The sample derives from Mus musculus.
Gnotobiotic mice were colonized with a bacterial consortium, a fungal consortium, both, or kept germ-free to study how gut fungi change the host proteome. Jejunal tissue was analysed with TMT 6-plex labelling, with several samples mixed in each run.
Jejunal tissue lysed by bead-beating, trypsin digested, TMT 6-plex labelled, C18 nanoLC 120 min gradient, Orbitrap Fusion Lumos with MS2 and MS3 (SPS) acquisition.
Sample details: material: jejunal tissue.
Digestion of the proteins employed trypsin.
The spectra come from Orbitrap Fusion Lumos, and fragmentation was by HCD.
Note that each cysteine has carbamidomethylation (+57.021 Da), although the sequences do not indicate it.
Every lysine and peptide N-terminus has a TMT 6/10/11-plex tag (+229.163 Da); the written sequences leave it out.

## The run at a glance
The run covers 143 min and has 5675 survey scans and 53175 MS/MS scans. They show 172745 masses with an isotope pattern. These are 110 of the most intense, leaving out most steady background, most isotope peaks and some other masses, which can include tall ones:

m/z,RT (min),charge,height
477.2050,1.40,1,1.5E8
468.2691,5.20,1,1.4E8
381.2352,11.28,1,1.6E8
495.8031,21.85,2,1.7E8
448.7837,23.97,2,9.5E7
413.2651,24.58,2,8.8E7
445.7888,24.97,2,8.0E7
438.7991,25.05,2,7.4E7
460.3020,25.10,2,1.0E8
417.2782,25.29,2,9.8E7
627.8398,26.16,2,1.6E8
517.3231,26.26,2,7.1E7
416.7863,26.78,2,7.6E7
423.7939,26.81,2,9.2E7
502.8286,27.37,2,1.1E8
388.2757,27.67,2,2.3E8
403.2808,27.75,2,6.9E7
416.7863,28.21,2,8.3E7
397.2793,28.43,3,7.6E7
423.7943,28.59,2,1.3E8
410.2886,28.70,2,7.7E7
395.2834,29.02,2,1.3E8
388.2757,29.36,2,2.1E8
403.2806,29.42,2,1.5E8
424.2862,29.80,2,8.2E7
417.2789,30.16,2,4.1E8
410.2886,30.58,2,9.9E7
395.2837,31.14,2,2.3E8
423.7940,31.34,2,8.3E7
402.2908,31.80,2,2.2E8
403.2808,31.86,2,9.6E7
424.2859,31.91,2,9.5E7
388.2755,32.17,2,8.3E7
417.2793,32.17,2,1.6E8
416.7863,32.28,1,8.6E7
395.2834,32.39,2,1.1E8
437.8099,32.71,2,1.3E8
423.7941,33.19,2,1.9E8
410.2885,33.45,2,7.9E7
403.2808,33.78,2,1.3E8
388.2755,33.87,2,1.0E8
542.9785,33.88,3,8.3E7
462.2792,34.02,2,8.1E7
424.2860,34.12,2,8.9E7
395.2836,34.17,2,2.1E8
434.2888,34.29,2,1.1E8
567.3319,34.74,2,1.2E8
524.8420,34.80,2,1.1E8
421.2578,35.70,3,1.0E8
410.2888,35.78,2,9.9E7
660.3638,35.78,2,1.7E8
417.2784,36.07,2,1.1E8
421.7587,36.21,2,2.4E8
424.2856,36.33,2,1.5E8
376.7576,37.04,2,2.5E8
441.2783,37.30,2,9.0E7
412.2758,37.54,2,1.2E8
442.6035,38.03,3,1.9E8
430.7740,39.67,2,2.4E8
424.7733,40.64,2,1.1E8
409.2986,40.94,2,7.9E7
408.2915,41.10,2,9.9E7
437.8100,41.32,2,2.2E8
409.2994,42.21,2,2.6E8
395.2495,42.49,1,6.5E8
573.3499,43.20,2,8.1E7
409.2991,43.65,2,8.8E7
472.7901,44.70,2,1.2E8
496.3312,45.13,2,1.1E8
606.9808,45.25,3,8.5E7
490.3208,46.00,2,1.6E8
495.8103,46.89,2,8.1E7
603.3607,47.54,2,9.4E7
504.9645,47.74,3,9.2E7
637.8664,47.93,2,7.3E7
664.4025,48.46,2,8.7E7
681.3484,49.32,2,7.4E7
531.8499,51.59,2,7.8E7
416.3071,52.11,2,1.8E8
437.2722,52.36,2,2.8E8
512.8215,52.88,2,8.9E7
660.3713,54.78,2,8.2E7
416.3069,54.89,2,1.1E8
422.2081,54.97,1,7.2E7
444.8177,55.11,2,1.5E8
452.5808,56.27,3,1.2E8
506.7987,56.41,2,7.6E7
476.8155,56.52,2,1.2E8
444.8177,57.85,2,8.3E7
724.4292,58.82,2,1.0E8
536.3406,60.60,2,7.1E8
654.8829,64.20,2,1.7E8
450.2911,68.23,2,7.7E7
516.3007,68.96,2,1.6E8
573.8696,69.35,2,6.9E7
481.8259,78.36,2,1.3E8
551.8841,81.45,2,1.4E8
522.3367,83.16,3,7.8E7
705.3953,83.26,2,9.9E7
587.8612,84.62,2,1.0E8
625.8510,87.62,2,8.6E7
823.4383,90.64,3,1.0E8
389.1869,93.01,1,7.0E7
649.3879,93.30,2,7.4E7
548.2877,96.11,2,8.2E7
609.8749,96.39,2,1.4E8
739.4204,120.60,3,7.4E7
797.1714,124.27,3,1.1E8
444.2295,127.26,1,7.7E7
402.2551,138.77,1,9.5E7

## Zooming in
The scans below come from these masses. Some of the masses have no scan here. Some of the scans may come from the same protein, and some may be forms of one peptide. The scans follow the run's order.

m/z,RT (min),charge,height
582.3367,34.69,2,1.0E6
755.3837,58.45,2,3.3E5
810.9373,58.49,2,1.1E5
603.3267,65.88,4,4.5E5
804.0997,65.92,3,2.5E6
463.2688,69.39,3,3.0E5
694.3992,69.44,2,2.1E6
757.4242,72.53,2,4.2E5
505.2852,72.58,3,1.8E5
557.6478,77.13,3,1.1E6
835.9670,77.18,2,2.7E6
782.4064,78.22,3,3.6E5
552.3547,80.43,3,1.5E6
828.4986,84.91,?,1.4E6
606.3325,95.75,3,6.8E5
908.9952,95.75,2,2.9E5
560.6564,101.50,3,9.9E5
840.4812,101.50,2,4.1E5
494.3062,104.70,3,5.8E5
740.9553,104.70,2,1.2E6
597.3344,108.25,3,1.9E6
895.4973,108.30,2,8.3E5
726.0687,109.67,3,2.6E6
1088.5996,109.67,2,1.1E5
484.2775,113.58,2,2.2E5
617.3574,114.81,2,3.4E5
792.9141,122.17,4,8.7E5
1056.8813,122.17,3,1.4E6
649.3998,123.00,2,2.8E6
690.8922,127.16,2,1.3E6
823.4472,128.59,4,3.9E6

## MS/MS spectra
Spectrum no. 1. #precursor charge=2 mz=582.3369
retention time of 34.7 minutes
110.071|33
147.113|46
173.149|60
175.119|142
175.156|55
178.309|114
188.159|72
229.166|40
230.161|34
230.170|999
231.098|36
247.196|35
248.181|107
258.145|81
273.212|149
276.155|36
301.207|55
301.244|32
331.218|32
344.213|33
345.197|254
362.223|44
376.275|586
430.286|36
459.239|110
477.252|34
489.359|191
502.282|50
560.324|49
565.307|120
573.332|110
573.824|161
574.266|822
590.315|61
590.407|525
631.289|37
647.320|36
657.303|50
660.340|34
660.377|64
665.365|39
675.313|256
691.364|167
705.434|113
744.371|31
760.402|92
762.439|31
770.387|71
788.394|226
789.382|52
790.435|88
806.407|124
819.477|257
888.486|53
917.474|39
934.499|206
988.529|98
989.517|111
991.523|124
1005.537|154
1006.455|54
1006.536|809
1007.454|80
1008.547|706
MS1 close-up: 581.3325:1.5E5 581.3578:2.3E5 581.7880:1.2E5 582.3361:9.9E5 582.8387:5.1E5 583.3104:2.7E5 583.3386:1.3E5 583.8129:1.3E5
Marked peaks: 230.170 [cleaved tag], 574.266 [b4], 376.275 [y1], 590.407 [y3], 675.313 [b5], 788.394 [b6], 489.359 [y2], 573.824 [precursor-NH3^2], 705.434 [y4], 459.239 [b3], 573.332 [precursor-H2O^2], 760.402 [a6], 770.387 [b6-H2O], 657.303 [b5-H2O], 647.320 [a5], 344.213 [b2]
Assignment: GGDDTLK
Probability correct: 0.98
Source protein: WD repeat-containing protein 70 (Wdr70, Q3TWF6)

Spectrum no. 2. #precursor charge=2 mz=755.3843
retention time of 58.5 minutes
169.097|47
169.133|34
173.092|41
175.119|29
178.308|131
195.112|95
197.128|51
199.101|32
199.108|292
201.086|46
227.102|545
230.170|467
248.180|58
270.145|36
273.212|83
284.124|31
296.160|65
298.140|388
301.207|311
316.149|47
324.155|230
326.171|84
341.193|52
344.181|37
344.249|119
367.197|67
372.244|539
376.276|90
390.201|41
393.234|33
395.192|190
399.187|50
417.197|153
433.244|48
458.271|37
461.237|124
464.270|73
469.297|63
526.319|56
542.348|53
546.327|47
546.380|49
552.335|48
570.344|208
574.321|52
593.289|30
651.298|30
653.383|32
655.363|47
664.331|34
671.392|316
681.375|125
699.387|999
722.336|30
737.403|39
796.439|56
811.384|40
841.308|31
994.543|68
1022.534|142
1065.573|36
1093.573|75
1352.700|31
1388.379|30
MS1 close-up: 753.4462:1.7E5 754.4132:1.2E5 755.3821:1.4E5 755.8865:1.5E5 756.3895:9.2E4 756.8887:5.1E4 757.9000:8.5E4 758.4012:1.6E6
Marked peaks: 699.387 [b5], 227.102 [int. EP], 372.244 [b2], 230.170 [cleaved tag], 298.140 [int. PEA], 671.392 [a5], 301.207 [b1], 199.108 [int. PT], 324.155 [int. EPP], 570.344 [b4], 395.192 [int. PPEA], 417.197 [y4], 1022.534 [b8], 681.375 [b5-H2O], 344.249 [a2], 195.112 [int. PP], 273.212 [a1], 1093.573 [b9], 994.543 [a8], 469.297 [b3], 796.439 [b6], 542.348 [a4], 399.187 [y4-H2O], 552.335 [b4-H2O], 169.097 [int. AP], 201.086 [int. EA], 173.092 [y2-H2O], 811.384 [y8], 270.145 [int. APT], 1065.573 [a9], 651.298 [int. PTEPPE]
Assignment: AAPTEPPEAPEAT
Probability correct: 0.99
Source protein: Triokinase/FMN cyclase (Tkfc, Q8VC30)

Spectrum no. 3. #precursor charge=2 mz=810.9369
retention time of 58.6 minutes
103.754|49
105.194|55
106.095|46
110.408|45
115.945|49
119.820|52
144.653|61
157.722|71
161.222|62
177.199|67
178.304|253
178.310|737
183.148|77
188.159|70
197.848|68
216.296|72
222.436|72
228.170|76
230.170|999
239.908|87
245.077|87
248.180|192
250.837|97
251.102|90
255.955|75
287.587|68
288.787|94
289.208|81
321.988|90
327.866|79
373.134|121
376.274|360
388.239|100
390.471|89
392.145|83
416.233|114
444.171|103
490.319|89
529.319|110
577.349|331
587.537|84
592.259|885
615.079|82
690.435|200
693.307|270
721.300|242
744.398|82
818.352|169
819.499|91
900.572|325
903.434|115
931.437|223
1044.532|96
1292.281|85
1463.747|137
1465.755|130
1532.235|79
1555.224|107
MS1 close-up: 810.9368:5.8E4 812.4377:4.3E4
Marked peaks: 230.170 [cleaved tag], 592.259 [b3], 376.274 [y1], 577.349 [y3], 900.572 [y6], 693.307 [a4], 721.300 [b4], 931.437 [b6], 690.435 [y4], 818.352 [b5], 1044.532 [b7], 490.319 [y2], 289.208 [a1]
Assignment: SCDEPILSNK
Probability correct: 0.99
Source protein: Phosphatidylethanolamine-binding protein 1 (Pebp1, P70296)

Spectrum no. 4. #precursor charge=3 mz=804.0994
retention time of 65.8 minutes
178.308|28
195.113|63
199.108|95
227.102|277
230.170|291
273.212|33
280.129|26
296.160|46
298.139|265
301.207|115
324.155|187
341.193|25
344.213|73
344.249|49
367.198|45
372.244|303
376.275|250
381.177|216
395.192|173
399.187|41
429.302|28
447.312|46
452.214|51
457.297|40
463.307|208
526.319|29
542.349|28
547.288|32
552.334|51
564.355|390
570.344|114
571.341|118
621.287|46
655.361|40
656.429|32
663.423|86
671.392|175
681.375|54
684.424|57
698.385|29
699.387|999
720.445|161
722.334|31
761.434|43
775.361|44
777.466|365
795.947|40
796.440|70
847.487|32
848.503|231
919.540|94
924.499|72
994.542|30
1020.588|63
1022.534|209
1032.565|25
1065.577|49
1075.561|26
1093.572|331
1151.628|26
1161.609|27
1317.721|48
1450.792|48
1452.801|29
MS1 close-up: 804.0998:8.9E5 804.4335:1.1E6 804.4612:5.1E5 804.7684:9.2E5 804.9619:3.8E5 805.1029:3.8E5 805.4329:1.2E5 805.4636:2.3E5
Relative to scan 2, this peptide measures about 900.52 Da heavier. Recurring here: that scan's b1, b2, b4, b5, b6, b8 and b9. Moved by the same mass: scan 2's y4 to 1317.721 (y12 here).
Marked peaks: 699.387 [b5], 564.355 [y3], 777.466 [y6], 1093.572 [b9], 372.244 [b2], 230.170 [cleaved tag], 227.102 [int. EP], 298.139 [int. PEA], 376.275 [y1], 848.503 [y7], 1022.534 [b8], 463.307 [y2], 324.155 [int. EPP], 671.392 [a5], 395.192 [int. PPEA], 720.445 [y5], 301.207 [b1], 570.344 [b4], 199.108 [int. PT], 919.540 [y8], 663.423 [y4], 796.440 [b6], 1020.588 [y9], 195.113 [int. PP], 681.375 [b5-H2O], 552.334 [b4-H2O], 344.249 [a2], 1065.577 [a9], 1317.721 [y12], 621.287 [int. PPEAPE], 399.187 [int. APTE], 273.212 [a1], 994.542 [a8], 542.349 [a4], 1075.561 [b9-H2O], 280.129 [int. PEA-H2O]
Assignment: AAPTEPPEAPEATAAGGVTSK
Probability correct: 0.99
Source protein: Triokinase/FMN cyclase (Tkfc, Q8VC30)

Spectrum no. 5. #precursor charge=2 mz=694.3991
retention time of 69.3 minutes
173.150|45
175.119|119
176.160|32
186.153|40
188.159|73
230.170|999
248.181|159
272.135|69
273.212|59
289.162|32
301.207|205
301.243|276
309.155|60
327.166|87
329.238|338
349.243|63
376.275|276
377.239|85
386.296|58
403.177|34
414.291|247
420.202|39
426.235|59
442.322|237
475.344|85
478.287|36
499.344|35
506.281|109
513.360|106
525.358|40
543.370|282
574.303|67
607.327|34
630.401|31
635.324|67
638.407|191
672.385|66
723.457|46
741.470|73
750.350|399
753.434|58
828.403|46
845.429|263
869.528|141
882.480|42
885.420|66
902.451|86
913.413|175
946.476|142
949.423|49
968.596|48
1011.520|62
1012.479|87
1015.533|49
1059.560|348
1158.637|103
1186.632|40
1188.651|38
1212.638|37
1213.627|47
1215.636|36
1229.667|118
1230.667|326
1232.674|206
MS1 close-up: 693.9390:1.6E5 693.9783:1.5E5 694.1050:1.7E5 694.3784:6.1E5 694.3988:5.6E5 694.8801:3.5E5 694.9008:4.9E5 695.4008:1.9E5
Marked peaks: 230.170 [cleaved tag], 1059.560 [y9], 329.238 [b1], 543.370 [b3], 301.243 [a1], 845.429 [y7], 442.322 [b2], 946.476 [y8], 869.528 [b6], 175.119 [y1], 327.166 [int. PTQ], 741.470 [b5], 272.135 [y2-NH3], 309.155 [int. PTQ-H2O], 426.235 [int. PTQV], 968.596 [b7], 828.403 [y7-NH3], 723.457 [b5-H2O], 525.358 [b3-H2O], 420.202 [y3], 403.177 [y3-NH3], 289.162 [y2]
Assignment: VLTPTQVMNR
Probability correct: 0.99
Source protein: Phosphatidylethanolamine-binding protein 1 (Pebp1, P70296)

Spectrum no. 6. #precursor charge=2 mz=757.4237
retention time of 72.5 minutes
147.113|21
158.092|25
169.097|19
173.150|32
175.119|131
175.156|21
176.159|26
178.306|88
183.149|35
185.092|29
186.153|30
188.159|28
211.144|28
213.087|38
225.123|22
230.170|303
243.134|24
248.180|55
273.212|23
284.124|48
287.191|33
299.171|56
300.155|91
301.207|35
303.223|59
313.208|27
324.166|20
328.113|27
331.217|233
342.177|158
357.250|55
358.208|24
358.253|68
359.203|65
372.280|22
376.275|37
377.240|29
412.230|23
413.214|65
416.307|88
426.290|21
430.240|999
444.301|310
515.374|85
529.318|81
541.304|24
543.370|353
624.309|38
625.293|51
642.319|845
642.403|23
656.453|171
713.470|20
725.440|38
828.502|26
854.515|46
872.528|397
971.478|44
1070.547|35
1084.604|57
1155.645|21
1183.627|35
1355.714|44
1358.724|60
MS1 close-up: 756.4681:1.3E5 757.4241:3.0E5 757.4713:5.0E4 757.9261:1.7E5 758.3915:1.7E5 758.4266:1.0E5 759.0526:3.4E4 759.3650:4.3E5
Marked peaks: 430.240 [y4], 642.319 [y6], 872.528 [b6], 543.370 [b3], 444.301 [b2], 230.170 [cleaved tag], 331.217 [b1], 656.453 [b4], 342.177 [y3-NH3], 175.119 [y1], 416.307 [a2], 515.374 [a3], 359.203 [y3], 413.214 [y4-NH3], 303.223 [a1], 1084.604 [b8], 625.293 [y6-NH3], 284.124 [int. PDA], 854.515 [b6-H2O], 971.478 [y9], 213.087 [int. DP], 624.309 [y6-H2O], 1183.627 [y11], 1070.547 [y10], 185.092 [int. PS], 328.113 [int. DPD], 158.092 [y1-NH3], 412.230 [y4-H2O], 1155.645 [b9], 426.290 [b2-H2O], 169.097 [int. AP]
Assignment: TLVLTDPDAPSR
Probability correct: 0.99
Source protein: Phosphatidylethanolamine-binding protein 1 (Pebp1, P70296)

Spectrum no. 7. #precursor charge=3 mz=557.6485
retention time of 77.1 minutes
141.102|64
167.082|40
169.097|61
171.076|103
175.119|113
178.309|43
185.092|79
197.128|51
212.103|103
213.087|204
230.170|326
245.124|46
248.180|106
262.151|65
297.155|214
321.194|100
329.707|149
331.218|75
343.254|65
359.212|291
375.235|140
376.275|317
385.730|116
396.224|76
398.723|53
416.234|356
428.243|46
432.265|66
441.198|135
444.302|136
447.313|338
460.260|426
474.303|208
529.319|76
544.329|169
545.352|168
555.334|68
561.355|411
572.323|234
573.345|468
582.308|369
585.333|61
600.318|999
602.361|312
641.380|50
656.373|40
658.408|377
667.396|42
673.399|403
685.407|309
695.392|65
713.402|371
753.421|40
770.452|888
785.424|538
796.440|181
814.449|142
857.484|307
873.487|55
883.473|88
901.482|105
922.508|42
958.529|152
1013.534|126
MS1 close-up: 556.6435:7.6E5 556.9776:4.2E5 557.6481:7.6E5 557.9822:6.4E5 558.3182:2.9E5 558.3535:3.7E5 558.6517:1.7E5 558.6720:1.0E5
Marked peaks: 600.318 [b4], 770.452 [y7], 673.399 [y6], 713.402 [b5], 582.308 [b4-H2O], 416.234 [b2], 230.170 [cleaved tag], 602.361 [y5], 685.407 [a5], 857.484 [y8], 359.212 [b1], 572.323 [a4], 297.155 [int. PAQ], 474.303 [y4], 796.440 [b6-H2O], 958.529 [y9], 814.449 [b6], 375.235 [y3], 385.730 [y7^2], 175.119 [y1], 901.482 [b7], 883.473 [b7-H2O], 185.092 [int. PS], 396.224 [int. PAQV], 331.218 [a1], 695.392 [b5-H2O], 262.151 [y2], 141.102 [int. PA-CO], 169.097 [int. PA], 585.333 [y5-NH3], 873.487 [a7], 245.124 [y2-NH3], 753.421 [y7-NH3], 167.082 [int. PS-H2O], 656.373 [y6-NH3]
Assignment: EGPSLTSPAQVLSR
Probability correct: 0.99
Source protein: Triokinase/FMN cyclase (Tkfc, Q8VC30)

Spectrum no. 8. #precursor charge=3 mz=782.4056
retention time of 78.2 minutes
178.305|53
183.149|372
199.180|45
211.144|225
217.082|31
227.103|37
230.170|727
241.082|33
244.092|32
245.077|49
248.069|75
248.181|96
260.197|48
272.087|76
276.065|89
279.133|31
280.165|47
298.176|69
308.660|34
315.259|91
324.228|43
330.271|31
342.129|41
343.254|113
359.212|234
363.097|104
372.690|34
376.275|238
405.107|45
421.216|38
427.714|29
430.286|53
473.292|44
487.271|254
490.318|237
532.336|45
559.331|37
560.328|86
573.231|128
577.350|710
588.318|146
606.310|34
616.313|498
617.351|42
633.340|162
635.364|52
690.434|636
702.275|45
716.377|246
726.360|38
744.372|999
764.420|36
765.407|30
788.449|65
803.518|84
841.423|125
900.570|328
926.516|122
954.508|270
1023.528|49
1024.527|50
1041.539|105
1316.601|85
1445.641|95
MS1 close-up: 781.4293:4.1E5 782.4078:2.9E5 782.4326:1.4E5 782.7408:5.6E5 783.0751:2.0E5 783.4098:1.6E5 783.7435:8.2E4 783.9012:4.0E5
Compared with scan 3, this peptide measures about 724.34 Da heavier. The peaks in common include scan 3's y1, y2, y3, y4 and y6. Shifted by that mass: that scan's b3 to 1316.601 (b9 here), b4 to 1445.641 (b10 here).
Marked peaks: 744.372 [b4], 230.170 [cleaved tag], 577.350 [y3], 690.434 [y4], 616.313 [b3], 183.149 [int. PL-CO], 900.570 [y6], 954.508 [b6], 487.271 [b2], 716.377 [a4], 376.275 [y1], 490.318 [y2], 359.212 [b1], 211.144 [int. PL], 588.318 [a3], 573.231 [int. PLSCD], 841.423 [b5], 926.516 [a6], 1041.539 [b7], 363.097 [int. SCD], 1445.641 [b10], 276.065 [int. CD], 560.328 [y3-NH3], 1316.601 [b9], 803.518 [y5], 248.069 [int. SC], 298.176 [int. PLS], 1024.527 [b7-H2O iso1], 1023.528 [b7-H2O], 245.077 [int. DE], 280.165 [int. PLS-H2O], 405.107 [int. CDE], 702.275 [int. PLSCDE], 473.292 [y2-NH3], 324.228 [int. PIL], 342.129 [int. DEP], 726.360 [b4-H2O], 227.103 [int. EP], 217.082 [int. DE-CO]
Assignment: EQEQPLSCDEPILSNK
Probability correct: 0.99
Source protein: Phosphatidylethanolamine-binding protein 1 (Pebp1, P70296)

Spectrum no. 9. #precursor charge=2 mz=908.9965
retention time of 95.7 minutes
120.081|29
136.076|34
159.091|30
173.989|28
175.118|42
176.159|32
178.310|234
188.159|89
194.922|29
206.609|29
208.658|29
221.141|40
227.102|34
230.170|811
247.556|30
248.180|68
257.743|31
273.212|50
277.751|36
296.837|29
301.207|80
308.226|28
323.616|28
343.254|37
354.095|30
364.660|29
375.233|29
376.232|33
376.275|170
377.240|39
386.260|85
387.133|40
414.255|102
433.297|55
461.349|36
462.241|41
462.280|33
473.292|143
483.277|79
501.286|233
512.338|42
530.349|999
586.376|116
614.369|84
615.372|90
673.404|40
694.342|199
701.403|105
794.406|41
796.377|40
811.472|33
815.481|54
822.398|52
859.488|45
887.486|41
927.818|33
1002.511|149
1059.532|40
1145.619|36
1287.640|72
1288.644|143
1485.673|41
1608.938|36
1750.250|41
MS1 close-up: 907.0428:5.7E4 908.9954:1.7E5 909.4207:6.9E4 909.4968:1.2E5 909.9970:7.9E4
Marked peaks: 530.349 [y3], 230.170 [cleaved tag], 501.286 [b3], 376.275 [y1], 1002.511 [b7], 473.292 [a3], 586.376 [a4], 701.403 [b5], 414.255 [b2], 386.260 [a2], 614.369 [b4], 483.277 [b3-H2O], 1287.640 [b10], 433.297 [y2], 815.481 [y6], 859.488 [a6], 512.338 [y3-H2O], 887.486 [b6], 673.404 [a5], 1059.532 [b8], 159.091 [imm(W)]
Assignment: PSSISWDGLDPGK
Probability correct: 0.99
Source protein: Phosphatidylethanolamine-binding protein 1 (Pebp1, P70296)

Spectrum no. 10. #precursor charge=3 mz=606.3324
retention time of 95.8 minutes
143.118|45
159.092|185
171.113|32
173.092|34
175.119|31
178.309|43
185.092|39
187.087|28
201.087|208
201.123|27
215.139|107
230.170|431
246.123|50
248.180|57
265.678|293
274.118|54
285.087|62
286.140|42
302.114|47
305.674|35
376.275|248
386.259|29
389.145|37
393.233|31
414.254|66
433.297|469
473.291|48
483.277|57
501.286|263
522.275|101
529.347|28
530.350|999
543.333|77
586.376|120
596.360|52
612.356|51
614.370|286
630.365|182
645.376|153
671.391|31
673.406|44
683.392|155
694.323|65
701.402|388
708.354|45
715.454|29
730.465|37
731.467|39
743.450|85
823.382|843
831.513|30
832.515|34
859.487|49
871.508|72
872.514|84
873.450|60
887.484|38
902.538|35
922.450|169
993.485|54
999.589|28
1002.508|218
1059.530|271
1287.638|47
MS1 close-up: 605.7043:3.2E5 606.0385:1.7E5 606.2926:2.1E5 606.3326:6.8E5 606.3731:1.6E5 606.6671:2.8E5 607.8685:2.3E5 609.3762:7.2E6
The same neutral mass as scan 9, at another charge and at about the same time. Shared peaks include scan 9's b5, b6, b7, b8, b10, y1, y2 and y3.
Marked peaks: 530.350 [y3], 433.297 [y2], 230.170 [cleaved tag], 701.402 [b5], 265.678 [y3^2], 614.370 [b4], 1059.530 [b8], 501.286 [b3], 376.275 [y1], 1002.508 [b7], 159.092 [imm(W)], 683.392 [b5-H2O], 645.376 [y4], 586.376 [a4], 414.254 [b2], 483.277 [b3-H2O], 274.118 [int. SW], 596.360 [b4-H2O], 246.123 [int. SW-CO], 859.487 [a6], 473.291 [a3], 302.114 [int. WD], 1287.638 [b10], 143.118 [int. GL-CO], 673.406 [a5], 286.140 [int. DGL], 887.484 [b6], 389.145 [int. SWD], 171.113 [int. GL], 386.259 [a2], 201.123 [int. SI]
Assignment: PSSISWDGLDPGK
Probability correct: 0.99
Source protein: Phosphatidylethanolamine-binding protein 1 (Pebp1, P70296)

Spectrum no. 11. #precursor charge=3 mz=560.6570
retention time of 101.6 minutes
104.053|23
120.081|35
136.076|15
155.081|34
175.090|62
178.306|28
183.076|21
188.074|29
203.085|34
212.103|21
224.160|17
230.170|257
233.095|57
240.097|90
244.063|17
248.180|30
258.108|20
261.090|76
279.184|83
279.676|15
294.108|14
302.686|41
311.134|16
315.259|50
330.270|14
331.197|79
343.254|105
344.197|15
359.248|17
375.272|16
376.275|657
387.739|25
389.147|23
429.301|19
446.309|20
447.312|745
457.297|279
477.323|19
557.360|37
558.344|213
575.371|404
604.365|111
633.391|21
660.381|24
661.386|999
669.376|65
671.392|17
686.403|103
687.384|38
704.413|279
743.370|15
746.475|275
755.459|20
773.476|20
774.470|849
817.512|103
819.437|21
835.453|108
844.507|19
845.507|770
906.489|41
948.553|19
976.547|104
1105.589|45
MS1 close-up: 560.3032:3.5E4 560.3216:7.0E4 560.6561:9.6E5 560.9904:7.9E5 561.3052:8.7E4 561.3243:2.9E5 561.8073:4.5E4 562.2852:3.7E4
Marked peaks: 661.386 [b4], 774.470 [b5], 845.507 [b6], 447.312 [y2], 376.275 [y1], 575.371 [y3], 704.413 [y4], 457.297 [b2], 746.475 [a5], 230.170 [cleaved tag], 558.344 [y3-NH3], 604.365 [b3], 835.453 [y5], 343.254 [b1], 976.547 [b7], 686.403 [y4-H2O], 817.512 [a6], 240.097 [int. EQ-H2O], 261.090 [int. ME], 175.090 [int. AM-CO], 233.095 [int. ME-CO], 315.259 [a1], 1105.589 [b8], 906.489 [y6], 687.384 [y4-NH3], 557.360 [y3-H2O], 120.081 [imm(F)], 203.085 [int. AM], 104.053 [imm(M)], 389.147 [int. MEQ], 633.391 [a4], 258.108 [int. EQ], 948.553 [a7], 429.301 [a2], 224.160 [y2^2], 359.248 [y1-NH3], 279.676 [y3-NH3^2], 344.197 [y4-NH3^2]
Assignment: LNFGLAMEQAK
Probability correct: 0.99
Source protein: Triokinase/FMN cyclase (Tkfc, Q8VC30)

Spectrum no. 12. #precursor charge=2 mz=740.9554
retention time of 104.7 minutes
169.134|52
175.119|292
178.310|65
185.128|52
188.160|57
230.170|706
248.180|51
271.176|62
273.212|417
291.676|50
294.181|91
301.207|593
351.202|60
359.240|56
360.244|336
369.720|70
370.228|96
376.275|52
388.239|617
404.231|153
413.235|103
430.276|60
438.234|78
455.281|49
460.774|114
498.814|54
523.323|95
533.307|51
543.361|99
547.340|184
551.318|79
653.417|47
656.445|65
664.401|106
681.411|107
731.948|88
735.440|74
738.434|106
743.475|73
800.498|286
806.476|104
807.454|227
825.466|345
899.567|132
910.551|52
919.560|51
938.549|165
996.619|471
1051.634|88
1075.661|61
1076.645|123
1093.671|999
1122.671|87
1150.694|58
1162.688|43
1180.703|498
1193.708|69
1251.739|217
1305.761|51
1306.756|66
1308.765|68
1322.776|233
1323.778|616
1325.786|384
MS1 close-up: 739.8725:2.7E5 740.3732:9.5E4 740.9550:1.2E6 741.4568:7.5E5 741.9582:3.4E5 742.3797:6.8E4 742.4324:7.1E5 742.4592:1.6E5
Marked peaks: 1093.671 [y11], 230.170 [cleaved tag], 388.239 [b2], 301.207 [b1], 1180.703 [y12], 996.619 [y10], 273.212 [a1], 825.466 [b7], 360.244 [a2], 175.119 [y1], 800.498 [y8], 807.454 [b7-H2O], 547.340 [y11^2], 938.549 [b8], 899.567 [y9], 1076.645 [y11-NH3], 681.411 [b5], 738.434 [b6], 543.361 [y5], 370.228 [b2-H2O], 294.181 [int. PPV], 1051.634 [b9], 731.948 [precursor-H2O^2], 1122.671 [b10], 551.318 [int. PPVGSI], 438.234 [int. PPVGS], 743.475 [y7], 1193.708 [b11], 656.445 [y6], 271.176 [y2-NH3], 1075.661 [y11-H2O], 351.202 [int. PPVG], 430.276 [y4], 359.240 [y3], 498.814 [y10^2], 910.551 [a8], 185.128 [int. LA], 653.417 [a5], 1162.688 [y12-H2O]
Assignment: ASPPVGSILAAIR
Probability correct: 0.99
Source protein: Triokinase/FMN cyclase (Tkfc, Q8VC30)

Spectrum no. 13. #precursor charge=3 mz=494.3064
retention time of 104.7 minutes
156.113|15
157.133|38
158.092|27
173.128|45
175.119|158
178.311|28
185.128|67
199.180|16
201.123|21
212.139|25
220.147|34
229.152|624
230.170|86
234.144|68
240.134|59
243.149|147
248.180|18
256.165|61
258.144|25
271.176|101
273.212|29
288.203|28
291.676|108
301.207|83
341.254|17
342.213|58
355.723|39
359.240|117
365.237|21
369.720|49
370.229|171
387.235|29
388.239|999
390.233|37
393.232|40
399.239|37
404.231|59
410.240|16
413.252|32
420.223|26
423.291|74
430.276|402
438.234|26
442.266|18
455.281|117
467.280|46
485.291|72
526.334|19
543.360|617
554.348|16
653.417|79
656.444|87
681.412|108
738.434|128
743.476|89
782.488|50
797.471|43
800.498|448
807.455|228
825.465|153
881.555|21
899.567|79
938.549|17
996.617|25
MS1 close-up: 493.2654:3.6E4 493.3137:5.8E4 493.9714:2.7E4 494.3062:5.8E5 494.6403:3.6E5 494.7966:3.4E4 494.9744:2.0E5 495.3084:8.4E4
The same neutral mass as scan 12, in a different charge state and at about the same time. Shared peaks include scan 12's y3, y4, y5, y6, y7, y8, y9 and y10.
Marked peaks: 388.239 [b2], 543.360 [y5], 800.498 [y8], 430.276 [y4], 807.455 [b7-H2O], 370.229 [b2-H2O], 175.119 [y1], 825.465 [b7], 738.434 [b6], 359.240 [y3], 681.412 [b5], 271.176 [y2-NH3], 743.476 [y7], 656.444 [y6], 230.170 [cleaved tag], 301.207 [b1], 653.417 [a5], 899.567 [y9], 485.291 [b3], 185.128 [int. LA], 256.165 [int. LAA], 240.134 [int. GSI-H2O], 342.213 [y3-NH3], 782.488 [y8-H2O], 467.280 [b3-H2O], 173.128 [int. SI-CO], 797.471 [a7], 157.133 [int. LA-CO], 413.252 [y4-NH3], 273.212 [a1], 288.203 [y2], 158.092 [y1-NH3], 438.234 [int. PPVGS], 258.144 [int. GSI], 996.617 [y10], 201.123 [int. SI], 881.555 [y9-H2O], 526.334 [y5-NH3], 938.549 [b8]
Assignment: ASPPVGSILAAIR
Probability correct: 0.99
Source protein: Triokinase/FMN cyclase (Tkfc, Q8VC30)

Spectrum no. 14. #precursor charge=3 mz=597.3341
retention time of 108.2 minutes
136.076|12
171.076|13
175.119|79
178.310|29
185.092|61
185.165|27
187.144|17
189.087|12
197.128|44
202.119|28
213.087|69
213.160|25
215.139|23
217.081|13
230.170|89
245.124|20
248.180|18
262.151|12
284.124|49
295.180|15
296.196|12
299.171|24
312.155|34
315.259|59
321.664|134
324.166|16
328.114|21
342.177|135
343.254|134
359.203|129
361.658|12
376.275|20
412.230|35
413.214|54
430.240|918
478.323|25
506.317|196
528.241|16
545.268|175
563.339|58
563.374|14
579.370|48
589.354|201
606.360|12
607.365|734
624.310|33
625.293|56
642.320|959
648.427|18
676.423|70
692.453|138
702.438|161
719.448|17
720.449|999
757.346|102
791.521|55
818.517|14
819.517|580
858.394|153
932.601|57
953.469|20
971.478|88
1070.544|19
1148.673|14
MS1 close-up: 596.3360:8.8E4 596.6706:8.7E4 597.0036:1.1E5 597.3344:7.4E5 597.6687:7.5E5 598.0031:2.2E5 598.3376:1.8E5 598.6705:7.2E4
Compared with scan 6, the neutral mass is about 276.15 Da heavier. The peaks in common include scan 6's y1, y3, y4, y6, y9 and y10. Shifted by that mass: that scan's b1 to 607.365 (b3 here), b2 to 720.449 (b4 here), b3 to 819.517 (b5 here), b4 to 932.601 (b6 here), b6 to 1148.673 (b8 here).
Marked peaks: 720.449 [b4], 642.320 [y6], 430.240 [y4], 607.365 [b3], 819.517 [b5], 589.354 [b3-H2O], 506.317 [b2], 545.268 [y5], 702.438 [b4-H2O], 858.394 [y8], 692.453 [a4], 342.177 [y3-NH3], 343.254 [b1], 321.664 [y6^2], 359.203 [y3], 757.346 [y7], 230.170 [cleaved tag], 971.478 [y9], 175.119 [y1], 213.087 [int. DP], 185.092 [int. PS], 315.259 [a1], 932.601 [b6], 625.293 [y6-NH3], 791.521 [a5], 413.214 [y4-NH3], 284.124 [int. PDA], 579.370 [a3], 197.128 [int. TL-H2O], 412.230 [y4-H2O], 624.310 [y6-H2O], 185.165 [int. LV-CO], 213.160 [int. LV], 478.323 [a2], 215.139 [int. TL], 328.114 [int. DPD], 245.124 [y2-NH3], 953.469 [y9-H2O], 1070.544 [y10], 187.144 [int. TL-CO], 528.241 [y5-NH3], 1148.673 [b8], 217.081 [int. TD], 262.151 [y2], 189.087 [int. TD-CO], 136.076 [imm(Y)]
Assignment: LYTLVLTDPDAPSR
Probability correct: 0.99
Source protein: Phosphatidylethanolamine-binding protein 1 (Pebp1, P70296)

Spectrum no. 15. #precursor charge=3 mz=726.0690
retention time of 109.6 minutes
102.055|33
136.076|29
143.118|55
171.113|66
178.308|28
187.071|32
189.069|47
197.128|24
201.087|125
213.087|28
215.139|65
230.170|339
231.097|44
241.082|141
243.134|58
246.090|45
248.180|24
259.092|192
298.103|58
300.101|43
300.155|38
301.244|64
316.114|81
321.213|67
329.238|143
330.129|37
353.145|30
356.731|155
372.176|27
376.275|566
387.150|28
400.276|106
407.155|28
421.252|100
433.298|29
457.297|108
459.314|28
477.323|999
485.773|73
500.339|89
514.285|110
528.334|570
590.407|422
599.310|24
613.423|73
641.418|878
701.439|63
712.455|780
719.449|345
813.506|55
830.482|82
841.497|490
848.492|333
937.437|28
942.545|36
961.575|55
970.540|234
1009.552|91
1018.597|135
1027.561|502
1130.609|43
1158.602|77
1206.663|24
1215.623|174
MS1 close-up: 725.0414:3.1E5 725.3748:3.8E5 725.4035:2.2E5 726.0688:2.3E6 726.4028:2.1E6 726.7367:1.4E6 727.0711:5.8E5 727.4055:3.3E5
Marked peaks: 477.323 [y2], 641.418 [b5], 712.455 [b6], 528.334 [b4], 376.275 [y1], 1027.561 [b9], 841.497 [b7], 590.407 [y3], 719.449 [y4], 230.170 [cleaved tag], 848.492 [y5], 970.540 [b8], 259.092 [int. EE], 1215.623 [b11], 329.238 [b1], 241.082 [int. EE-H2O], 1018.597 [y7], 201.087 [int. AE], 457.297 [b3], 400.276 [b2], 1009.552 [b9-H2O], 500.339 [a4], 830.482 [y5-H2O], 316.114 [int. EEG], 1158.602 [b10], 613.423 [a5], 171.113 [int. GL], 215.139 [int. IT], 301.244 [a1], 701.439 [y4-H2O], 298.103 [int. EEG-H2O], 243.134 [int. LE], 143.118 [int. GL-CO], 961.575 [y6], 813.506 [a7], 189.069 [int. GM], 246.090 [int. GMG], 231.097 [int. EE-CO], 1130.609 [a10], 300.155 [int. GLE], 330.129 [int. AEE], 942.545 [a8], 102.055 [imm(E)], 187.071 [int. EG], 459.314 [y2-H2O], 387.150 [int. AEEG], 372.176 [int. LEE], 1206.663 [y9], 197.128 [int. IT-H2O]
Assignment: VAGALAEEGMGLEEITK
Probability correct: 0.99
Source protein: Triokinase/FMN cyclase (Tkfc, Q8VC30)

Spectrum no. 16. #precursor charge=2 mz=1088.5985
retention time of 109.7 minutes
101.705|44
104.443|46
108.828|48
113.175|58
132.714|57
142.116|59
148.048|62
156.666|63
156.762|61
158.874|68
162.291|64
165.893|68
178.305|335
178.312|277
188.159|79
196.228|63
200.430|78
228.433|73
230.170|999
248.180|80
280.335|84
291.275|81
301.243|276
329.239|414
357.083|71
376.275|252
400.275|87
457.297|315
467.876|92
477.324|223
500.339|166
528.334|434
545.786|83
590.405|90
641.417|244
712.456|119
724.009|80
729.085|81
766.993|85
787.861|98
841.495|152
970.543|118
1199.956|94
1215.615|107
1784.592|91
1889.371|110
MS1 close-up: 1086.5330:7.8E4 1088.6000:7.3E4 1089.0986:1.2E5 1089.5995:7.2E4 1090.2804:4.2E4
Same neutral mass as scan 15, in a different charge state and at about the same time. Shared peaks include that scan's b5, b6, b7, b8, b11, y1, y2 and y3.
Marked peaks: 230.170 [cleaved tag], 528.334 [b4], 329.239 [b1], 457.297 [b3], 301.243 [a1], 376.275 [y1], 641.417 [b5], 477.324 [y2], 500.339 [a4], 841.495 [b7], 712.456 [b6], 970.543 [b8], 1215.615 [b11], 590.405 [y3], 400.275 [b2]
Assignment: VAGALAEEGMGLEEITK
Probability correct: 0.99
Source protein: Triokinase/FMN cyclase (Tkfc, Q8VC30)

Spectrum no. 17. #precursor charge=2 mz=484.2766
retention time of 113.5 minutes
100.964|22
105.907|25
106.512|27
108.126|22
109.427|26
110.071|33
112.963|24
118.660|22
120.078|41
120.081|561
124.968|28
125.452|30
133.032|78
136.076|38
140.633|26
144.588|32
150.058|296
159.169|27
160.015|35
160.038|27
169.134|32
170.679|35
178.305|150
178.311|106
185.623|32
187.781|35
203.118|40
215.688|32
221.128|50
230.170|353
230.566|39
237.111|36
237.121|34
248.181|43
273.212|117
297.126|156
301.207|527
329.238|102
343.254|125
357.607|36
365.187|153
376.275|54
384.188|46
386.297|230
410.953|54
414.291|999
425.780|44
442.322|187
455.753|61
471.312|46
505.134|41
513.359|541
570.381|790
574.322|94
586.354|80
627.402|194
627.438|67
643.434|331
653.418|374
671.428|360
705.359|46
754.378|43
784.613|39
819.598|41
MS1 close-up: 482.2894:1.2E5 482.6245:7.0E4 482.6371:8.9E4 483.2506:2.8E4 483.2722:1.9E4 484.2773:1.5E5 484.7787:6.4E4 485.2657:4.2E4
Marked peaks: 414.291 [b2], 570.381 [b4], 120.081 [imm(F)], 513.359 [b3], 301.207 [b1], 653.418 [b5-H2O], 671.428 [b5], 230.170 [cleaved tag], 643.434 [a5], 150.058 [y1], 386.297 [a2], 297.126 [y2], 273.212 [a1]
Assignment: ALVGTFM
Probability correct: 0.99
Source protein: Triokinase/FMN cyclase (Tkfc, Q8VC30)

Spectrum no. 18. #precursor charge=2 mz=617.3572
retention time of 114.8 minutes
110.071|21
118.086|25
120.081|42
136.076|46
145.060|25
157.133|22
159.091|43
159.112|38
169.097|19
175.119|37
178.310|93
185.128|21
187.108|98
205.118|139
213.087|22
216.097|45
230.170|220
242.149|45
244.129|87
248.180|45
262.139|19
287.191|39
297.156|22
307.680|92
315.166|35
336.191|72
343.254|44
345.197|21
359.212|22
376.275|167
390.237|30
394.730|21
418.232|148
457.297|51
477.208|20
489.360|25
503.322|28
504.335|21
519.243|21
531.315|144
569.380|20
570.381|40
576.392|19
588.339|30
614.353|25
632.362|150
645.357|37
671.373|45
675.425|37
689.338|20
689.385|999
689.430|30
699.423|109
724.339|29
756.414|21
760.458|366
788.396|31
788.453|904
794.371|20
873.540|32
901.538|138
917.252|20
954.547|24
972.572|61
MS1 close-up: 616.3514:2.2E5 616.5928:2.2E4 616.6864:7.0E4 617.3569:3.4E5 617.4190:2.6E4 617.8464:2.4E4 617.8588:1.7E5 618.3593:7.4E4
Marked peaks: 689.385 [b5], 788.453 [b6], 760.458 [a6], 230.170 [cleaved tag], 632.362 [b4], 418.232 [b2], 531.315 [b3], 205.118 [y2], 901.538 [b7], 187.108 [y2-H2O], 244.129 [y3-H2O], 972.572 [b8], 671.373 [b5-H2O], 242.149 [int. IAG], 216.097 [int. AGS], 287.191 [b1], 315.166 [y4-H2O], 873.540 [a7], 390.237 [a2], 503.322 [a3], 145.060 [int. GS], 614.353 [b4-H2O], 118.086 [y1], 157.133 [int. IA-CO], 185.128 [int. IA], 262.139 [y3]
Assignment: GMLTGVIAGSV
Probability correct: 0.99
Source protein: Triokinase/FMN cyclase (Tkfc, Q8VC30)

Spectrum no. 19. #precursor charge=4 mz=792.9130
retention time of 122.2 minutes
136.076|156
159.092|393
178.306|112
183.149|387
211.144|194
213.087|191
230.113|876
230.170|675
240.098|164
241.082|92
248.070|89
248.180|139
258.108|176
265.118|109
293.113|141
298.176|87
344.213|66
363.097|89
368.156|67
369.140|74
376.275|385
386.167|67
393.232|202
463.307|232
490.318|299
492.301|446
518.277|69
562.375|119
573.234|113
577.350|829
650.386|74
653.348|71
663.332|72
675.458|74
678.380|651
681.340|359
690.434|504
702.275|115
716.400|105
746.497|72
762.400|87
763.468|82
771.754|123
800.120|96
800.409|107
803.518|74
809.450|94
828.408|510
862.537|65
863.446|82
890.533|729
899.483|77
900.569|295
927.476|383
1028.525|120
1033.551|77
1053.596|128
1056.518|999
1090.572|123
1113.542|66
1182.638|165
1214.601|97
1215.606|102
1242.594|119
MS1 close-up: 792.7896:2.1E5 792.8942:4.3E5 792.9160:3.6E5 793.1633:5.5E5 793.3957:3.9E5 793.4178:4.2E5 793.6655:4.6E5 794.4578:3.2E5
Compared with scan 8, the neutral mass is about 823.43 Da heavier. Shared peaks include that scan's y1, y2, y3, y4, y5 and y6. Shifted by that mass: scan 8's b1 to 1182.638 (b7 here).
Marked peaks: 577.350 [y3], 890.533 [b5], 230.170 [cleaved tag], 678.380 [b3], 690.434 [y4], 492.301 [b2], 159.092 [imm(W)], 376.275 [y1], 490.318 [y2], 900.569 [y6], 393.232 [b1], 1182.638 [b7], 136.076 [imm(Y)], 1053.596 [b6], 702.275 [int. PLSCDE], 573.234 [int. PLSCD], 363.097 [int. SCD], 298.176 [int. PLS], 803.518 [y5], 650.386 [a3], 368.156 [int. QEQ-H2O], 386.167 [int. QEQ], 862.537 [a5]
Assignment: YVWLVYEQEQPLSCDEPILSNK
Probability correct: 0.99
Source protein: Phosphatidylethanolamine-binding protein 1 (Pebp1, P70296)

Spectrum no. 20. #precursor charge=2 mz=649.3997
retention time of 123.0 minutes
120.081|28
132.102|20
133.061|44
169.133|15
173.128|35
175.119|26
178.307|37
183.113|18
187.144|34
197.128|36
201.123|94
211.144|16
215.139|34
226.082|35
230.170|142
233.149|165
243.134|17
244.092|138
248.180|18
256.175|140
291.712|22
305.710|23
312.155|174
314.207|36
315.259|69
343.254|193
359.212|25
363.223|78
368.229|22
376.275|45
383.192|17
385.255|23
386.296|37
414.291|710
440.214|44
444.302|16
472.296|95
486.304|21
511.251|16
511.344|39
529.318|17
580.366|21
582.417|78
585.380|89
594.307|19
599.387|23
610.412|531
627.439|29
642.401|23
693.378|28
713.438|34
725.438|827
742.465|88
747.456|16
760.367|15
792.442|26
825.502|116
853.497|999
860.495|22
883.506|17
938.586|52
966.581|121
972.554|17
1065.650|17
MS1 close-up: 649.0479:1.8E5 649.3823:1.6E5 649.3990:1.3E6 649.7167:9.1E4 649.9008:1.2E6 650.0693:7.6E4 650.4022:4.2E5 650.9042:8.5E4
Marked peaks: 853.497 [b6], 725.438 [b5], 414.291 [b2], 610.412 [b4], 343.254 [b1], 312.155 [int. PVD], 233.149 [y2], 230.170 [cleaved tag], 244.092 [int. DQ], 966.581 [b7], 825.502 [a6], 201.123 [int. VT], 582.417 [a4], 315.259 [a1], 938.586 [a7], 440.214 [int. PVDQ], 511.344 [b3], 386.296 [a2], 197.128 [int. PV], 314.207 [y3-H2O], 173.128 [int. VT-CO], 215.139 [y2-H2O], 132.102 [y1], 183.113 [int. VT-H2O], 383.192 [int. APVD], 1065.650 [b8], 169.133 [int. PV-CO]
Assignment: IAPVDQIVTL
Probability correct: 0.99
Source protein: Triokinase/FMN cyclase (Tkfc, Q8VC30)

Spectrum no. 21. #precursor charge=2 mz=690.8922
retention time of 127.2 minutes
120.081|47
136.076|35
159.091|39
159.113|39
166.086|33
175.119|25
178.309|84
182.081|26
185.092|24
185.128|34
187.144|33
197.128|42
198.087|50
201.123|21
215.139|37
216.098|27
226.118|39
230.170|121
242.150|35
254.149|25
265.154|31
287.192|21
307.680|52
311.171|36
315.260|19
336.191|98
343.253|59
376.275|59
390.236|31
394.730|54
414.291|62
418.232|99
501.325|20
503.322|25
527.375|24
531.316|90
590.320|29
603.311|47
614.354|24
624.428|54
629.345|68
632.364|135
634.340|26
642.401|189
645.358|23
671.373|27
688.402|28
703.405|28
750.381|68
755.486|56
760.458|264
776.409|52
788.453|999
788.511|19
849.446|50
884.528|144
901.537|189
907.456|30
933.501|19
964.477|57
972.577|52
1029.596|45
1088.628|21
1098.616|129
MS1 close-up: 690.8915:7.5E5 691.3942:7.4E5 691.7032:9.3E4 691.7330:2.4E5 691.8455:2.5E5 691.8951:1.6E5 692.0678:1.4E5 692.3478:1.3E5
Relative to scan 18, this peptide measures about 147.07 Da heavier. Recurring here: scan 18's b1, b2, b3, b4, b6, b7 and b8. Shifted by that mass: that scan's y1 to 265.154 (y2 here).
Marked peaks: 788.453 [b6], 760.458 [a6], 901.537 [b7], 632.364 [b4], 1098.616 [b10-H2O], 230.170 [cleaved tag], 418.232 [b2], 531.316 [b3], 972.577 [b8], 198.087 [int. AGS-H2O], 120.081 [imm(F)], 1029.596 [b9], 197.128 [int. LT-H2O], 215.139 [int. LT], 242.150 [int. IAG], 185.128 [int. IA], 187.144 [int. LT-CO], 166.086 [y1], 265.154 [y2], 390.236 [a2], 216.098 [int. AGS], 671.373 [b5-H2O], 503.322 [a3], 614.354 [b4-H2O], 287.192 [b1]
Assignment: GMLTGVIAGSVF
Probability correct: 0.99
Source protein: Triokinase/FMN cyclase (Tkfc, Q8VC30)

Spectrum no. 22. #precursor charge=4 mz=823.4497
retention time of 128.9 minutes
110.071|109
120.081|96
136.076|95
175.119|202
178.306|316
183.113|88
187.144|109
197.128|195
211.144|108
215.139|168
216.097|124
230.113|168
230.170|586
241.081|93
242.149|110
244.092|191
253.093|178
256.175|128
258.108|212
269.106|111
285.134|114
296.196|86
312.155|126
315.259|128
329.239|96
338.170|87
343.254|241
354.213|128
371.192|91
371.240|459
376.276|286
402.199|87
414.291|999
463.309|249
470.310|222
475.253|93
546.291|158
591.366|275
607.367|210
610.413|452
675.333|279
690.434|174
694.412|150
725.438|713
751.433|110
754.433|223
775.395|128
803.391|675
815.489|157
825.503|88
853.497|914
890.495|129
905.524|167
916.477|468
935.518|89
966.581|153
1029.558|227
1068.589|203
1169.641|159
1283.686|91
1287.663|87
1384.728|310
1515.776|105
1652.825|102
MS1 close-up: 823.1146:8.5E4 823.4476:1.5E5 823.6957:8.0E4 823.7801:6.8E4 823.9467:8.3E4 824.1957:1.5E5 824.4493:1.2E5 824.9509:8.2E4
Compared with scan 20, this peptide measures about 1992.98 Da heavier. Shared peaks include scan 20's b1, b2, b4, b5, b6 and b7.
Marked peaks: 414.291 [b2], 853.497 [b6], 725.438 [b5], 230.170 [cleaved tag], 371.240 [y3], 610.413 [b4], 1384.728 [y12], 343.254 [b1], 754.433 [y6], 470.310 [y4], 607.367 [y5], 1068.589 [y9], 175.119 [y1], 197.128 [int. PV], 244.092 [int. DQ], 253.093 [int. DH], 215.139 [int. TL], 1169.641 [y10], 966.581 [b7], 256.175 [y2-H2O], 354.213 [y3-NH3], 315.259 [a1], 312.155 [int. PVD], 216.097 [int. TN], 285.134 [int. FH], 269.106 [int. HM], 242.149 [int. QI], 187.144 [int. TL-CO], 110.071 [imm(H)], 1515.776 [y13], 1652.825 [y14], 120.081 [imm(F)], 1283.686 [y11], 825.503 [a6], 296.196 [int. VPV]
Assignment: IAPVDQIVTLMLDHMTNTSNIFHVPVR
Probability correct: 0.90
Source protein: Triokinase/FMN cyclase (Tkfc, Q8VC30)
Likely co-fragmented peptide: NMAEQIIQEIYSQVQSK (3+, m/z 823.11): 376.276 [y1], 463.309 [y2], 475.253 [b2], 546.291 [b3], 591.366 [y3], 675.333 [b4], 690.434 [y4], 803.391 [b5], 905.524 [y6], 916.477 [b6], 1029.558 [b7]

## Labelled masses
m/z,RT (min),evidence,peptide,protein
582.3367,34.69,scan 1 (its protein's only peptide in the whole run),GGDDTLK,Wdr70 (rests on one peptide)
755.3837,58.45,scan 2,AAPTEPPEAPEAT,Tkfc
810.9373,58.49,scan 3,SCDEPILSNK,Pebp1
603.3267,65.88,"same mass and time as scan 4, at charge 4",AAPTEPPEAPEATAAGGVTSK,Tkfc
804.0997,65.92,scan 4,AAPTEPPEAPEATAAGGVTSK,Tkfc
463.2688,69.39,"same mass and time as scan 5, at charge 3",VLTPTQVMNR,Pebp1
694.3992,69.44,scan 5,VLTPTQVMNR,Pebp1
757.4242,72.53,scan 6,TLVLTDPDAPSR,Pebp1
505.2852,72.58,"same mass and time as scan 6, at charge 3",TLVLTDPDAPSR,Pebp1
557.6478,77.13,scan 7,EGPSLTSPAQVLSR,Tkfc
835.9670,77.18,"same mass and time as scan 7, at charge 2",EGPSLTSPAQVLSR,Tkfc
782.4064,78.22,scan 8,EQEQPLSCDEPILSNK,Pebp1
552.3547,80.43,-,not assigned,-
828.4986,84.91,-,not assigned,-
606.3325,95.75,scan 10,PSSISWDGLDPGK,Pebp1
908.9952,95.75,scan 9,PSSISWDGLDPGK,Pebp1
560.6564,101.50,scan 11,LNFGLAMEQAK,Tkfc
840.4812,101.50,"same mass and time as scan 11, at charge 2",LNFGLAMEQAK,Tkfc
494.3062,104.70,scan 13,ASPPVGSILAAIR,Tkfc
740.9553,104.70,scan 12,ASPPVGSILAAIR,Tkfc
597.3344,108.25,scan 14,LYTLVLTDPDAPSR,Pebp1
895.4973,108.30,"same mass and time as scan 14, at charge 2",LYTLVLTDPDAPSR,Pebp1
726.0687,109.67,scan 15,VAGALAEEGMGLEEITK,Tkfc
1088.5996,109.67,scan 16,VAGALAEEGMGLEEITK,Tkfc
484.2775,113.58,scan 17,ALVGTFM,Tkfc
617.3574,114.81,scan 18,GMLTGVIAGSV,Tkfc
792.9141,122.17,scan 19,YVWLVYEQEQPLSCDEPILSNK,Pebp1
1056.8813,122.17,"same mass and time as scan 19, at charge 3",YVWLVYEQEQPLSCDEPILSNK,Pebp1
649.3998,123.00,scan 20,IAPVDQIVTL,Tkfc
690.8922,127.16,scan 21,GMLTGVIAGSVF,Tkfc
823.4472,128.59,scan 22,IAPVDQIVTLMLDHMTNTSNIFHVPVR,Tkfc

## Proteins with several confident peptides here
- Scans 2, 4, 7, 11, 12, 13, 15, 16, 17, 18, 20, 21 and 22: 11 peptides of Triokinase/FMN cyclase (Tkfc, Q8VC30). These scans cover residues 70-94, 116-126, 163-179, 231-257, 298-304, 352-372 and 421-434 of its 578 residues.
- Scans 3, 5, 6, 8, 9, 10, 14 and 19: 7 peptides of Phosphatidylethanolamine-binding protein 1 (Pebp1, P70296). These scans cover residues 40-76 and 120-141 of its 187 residues.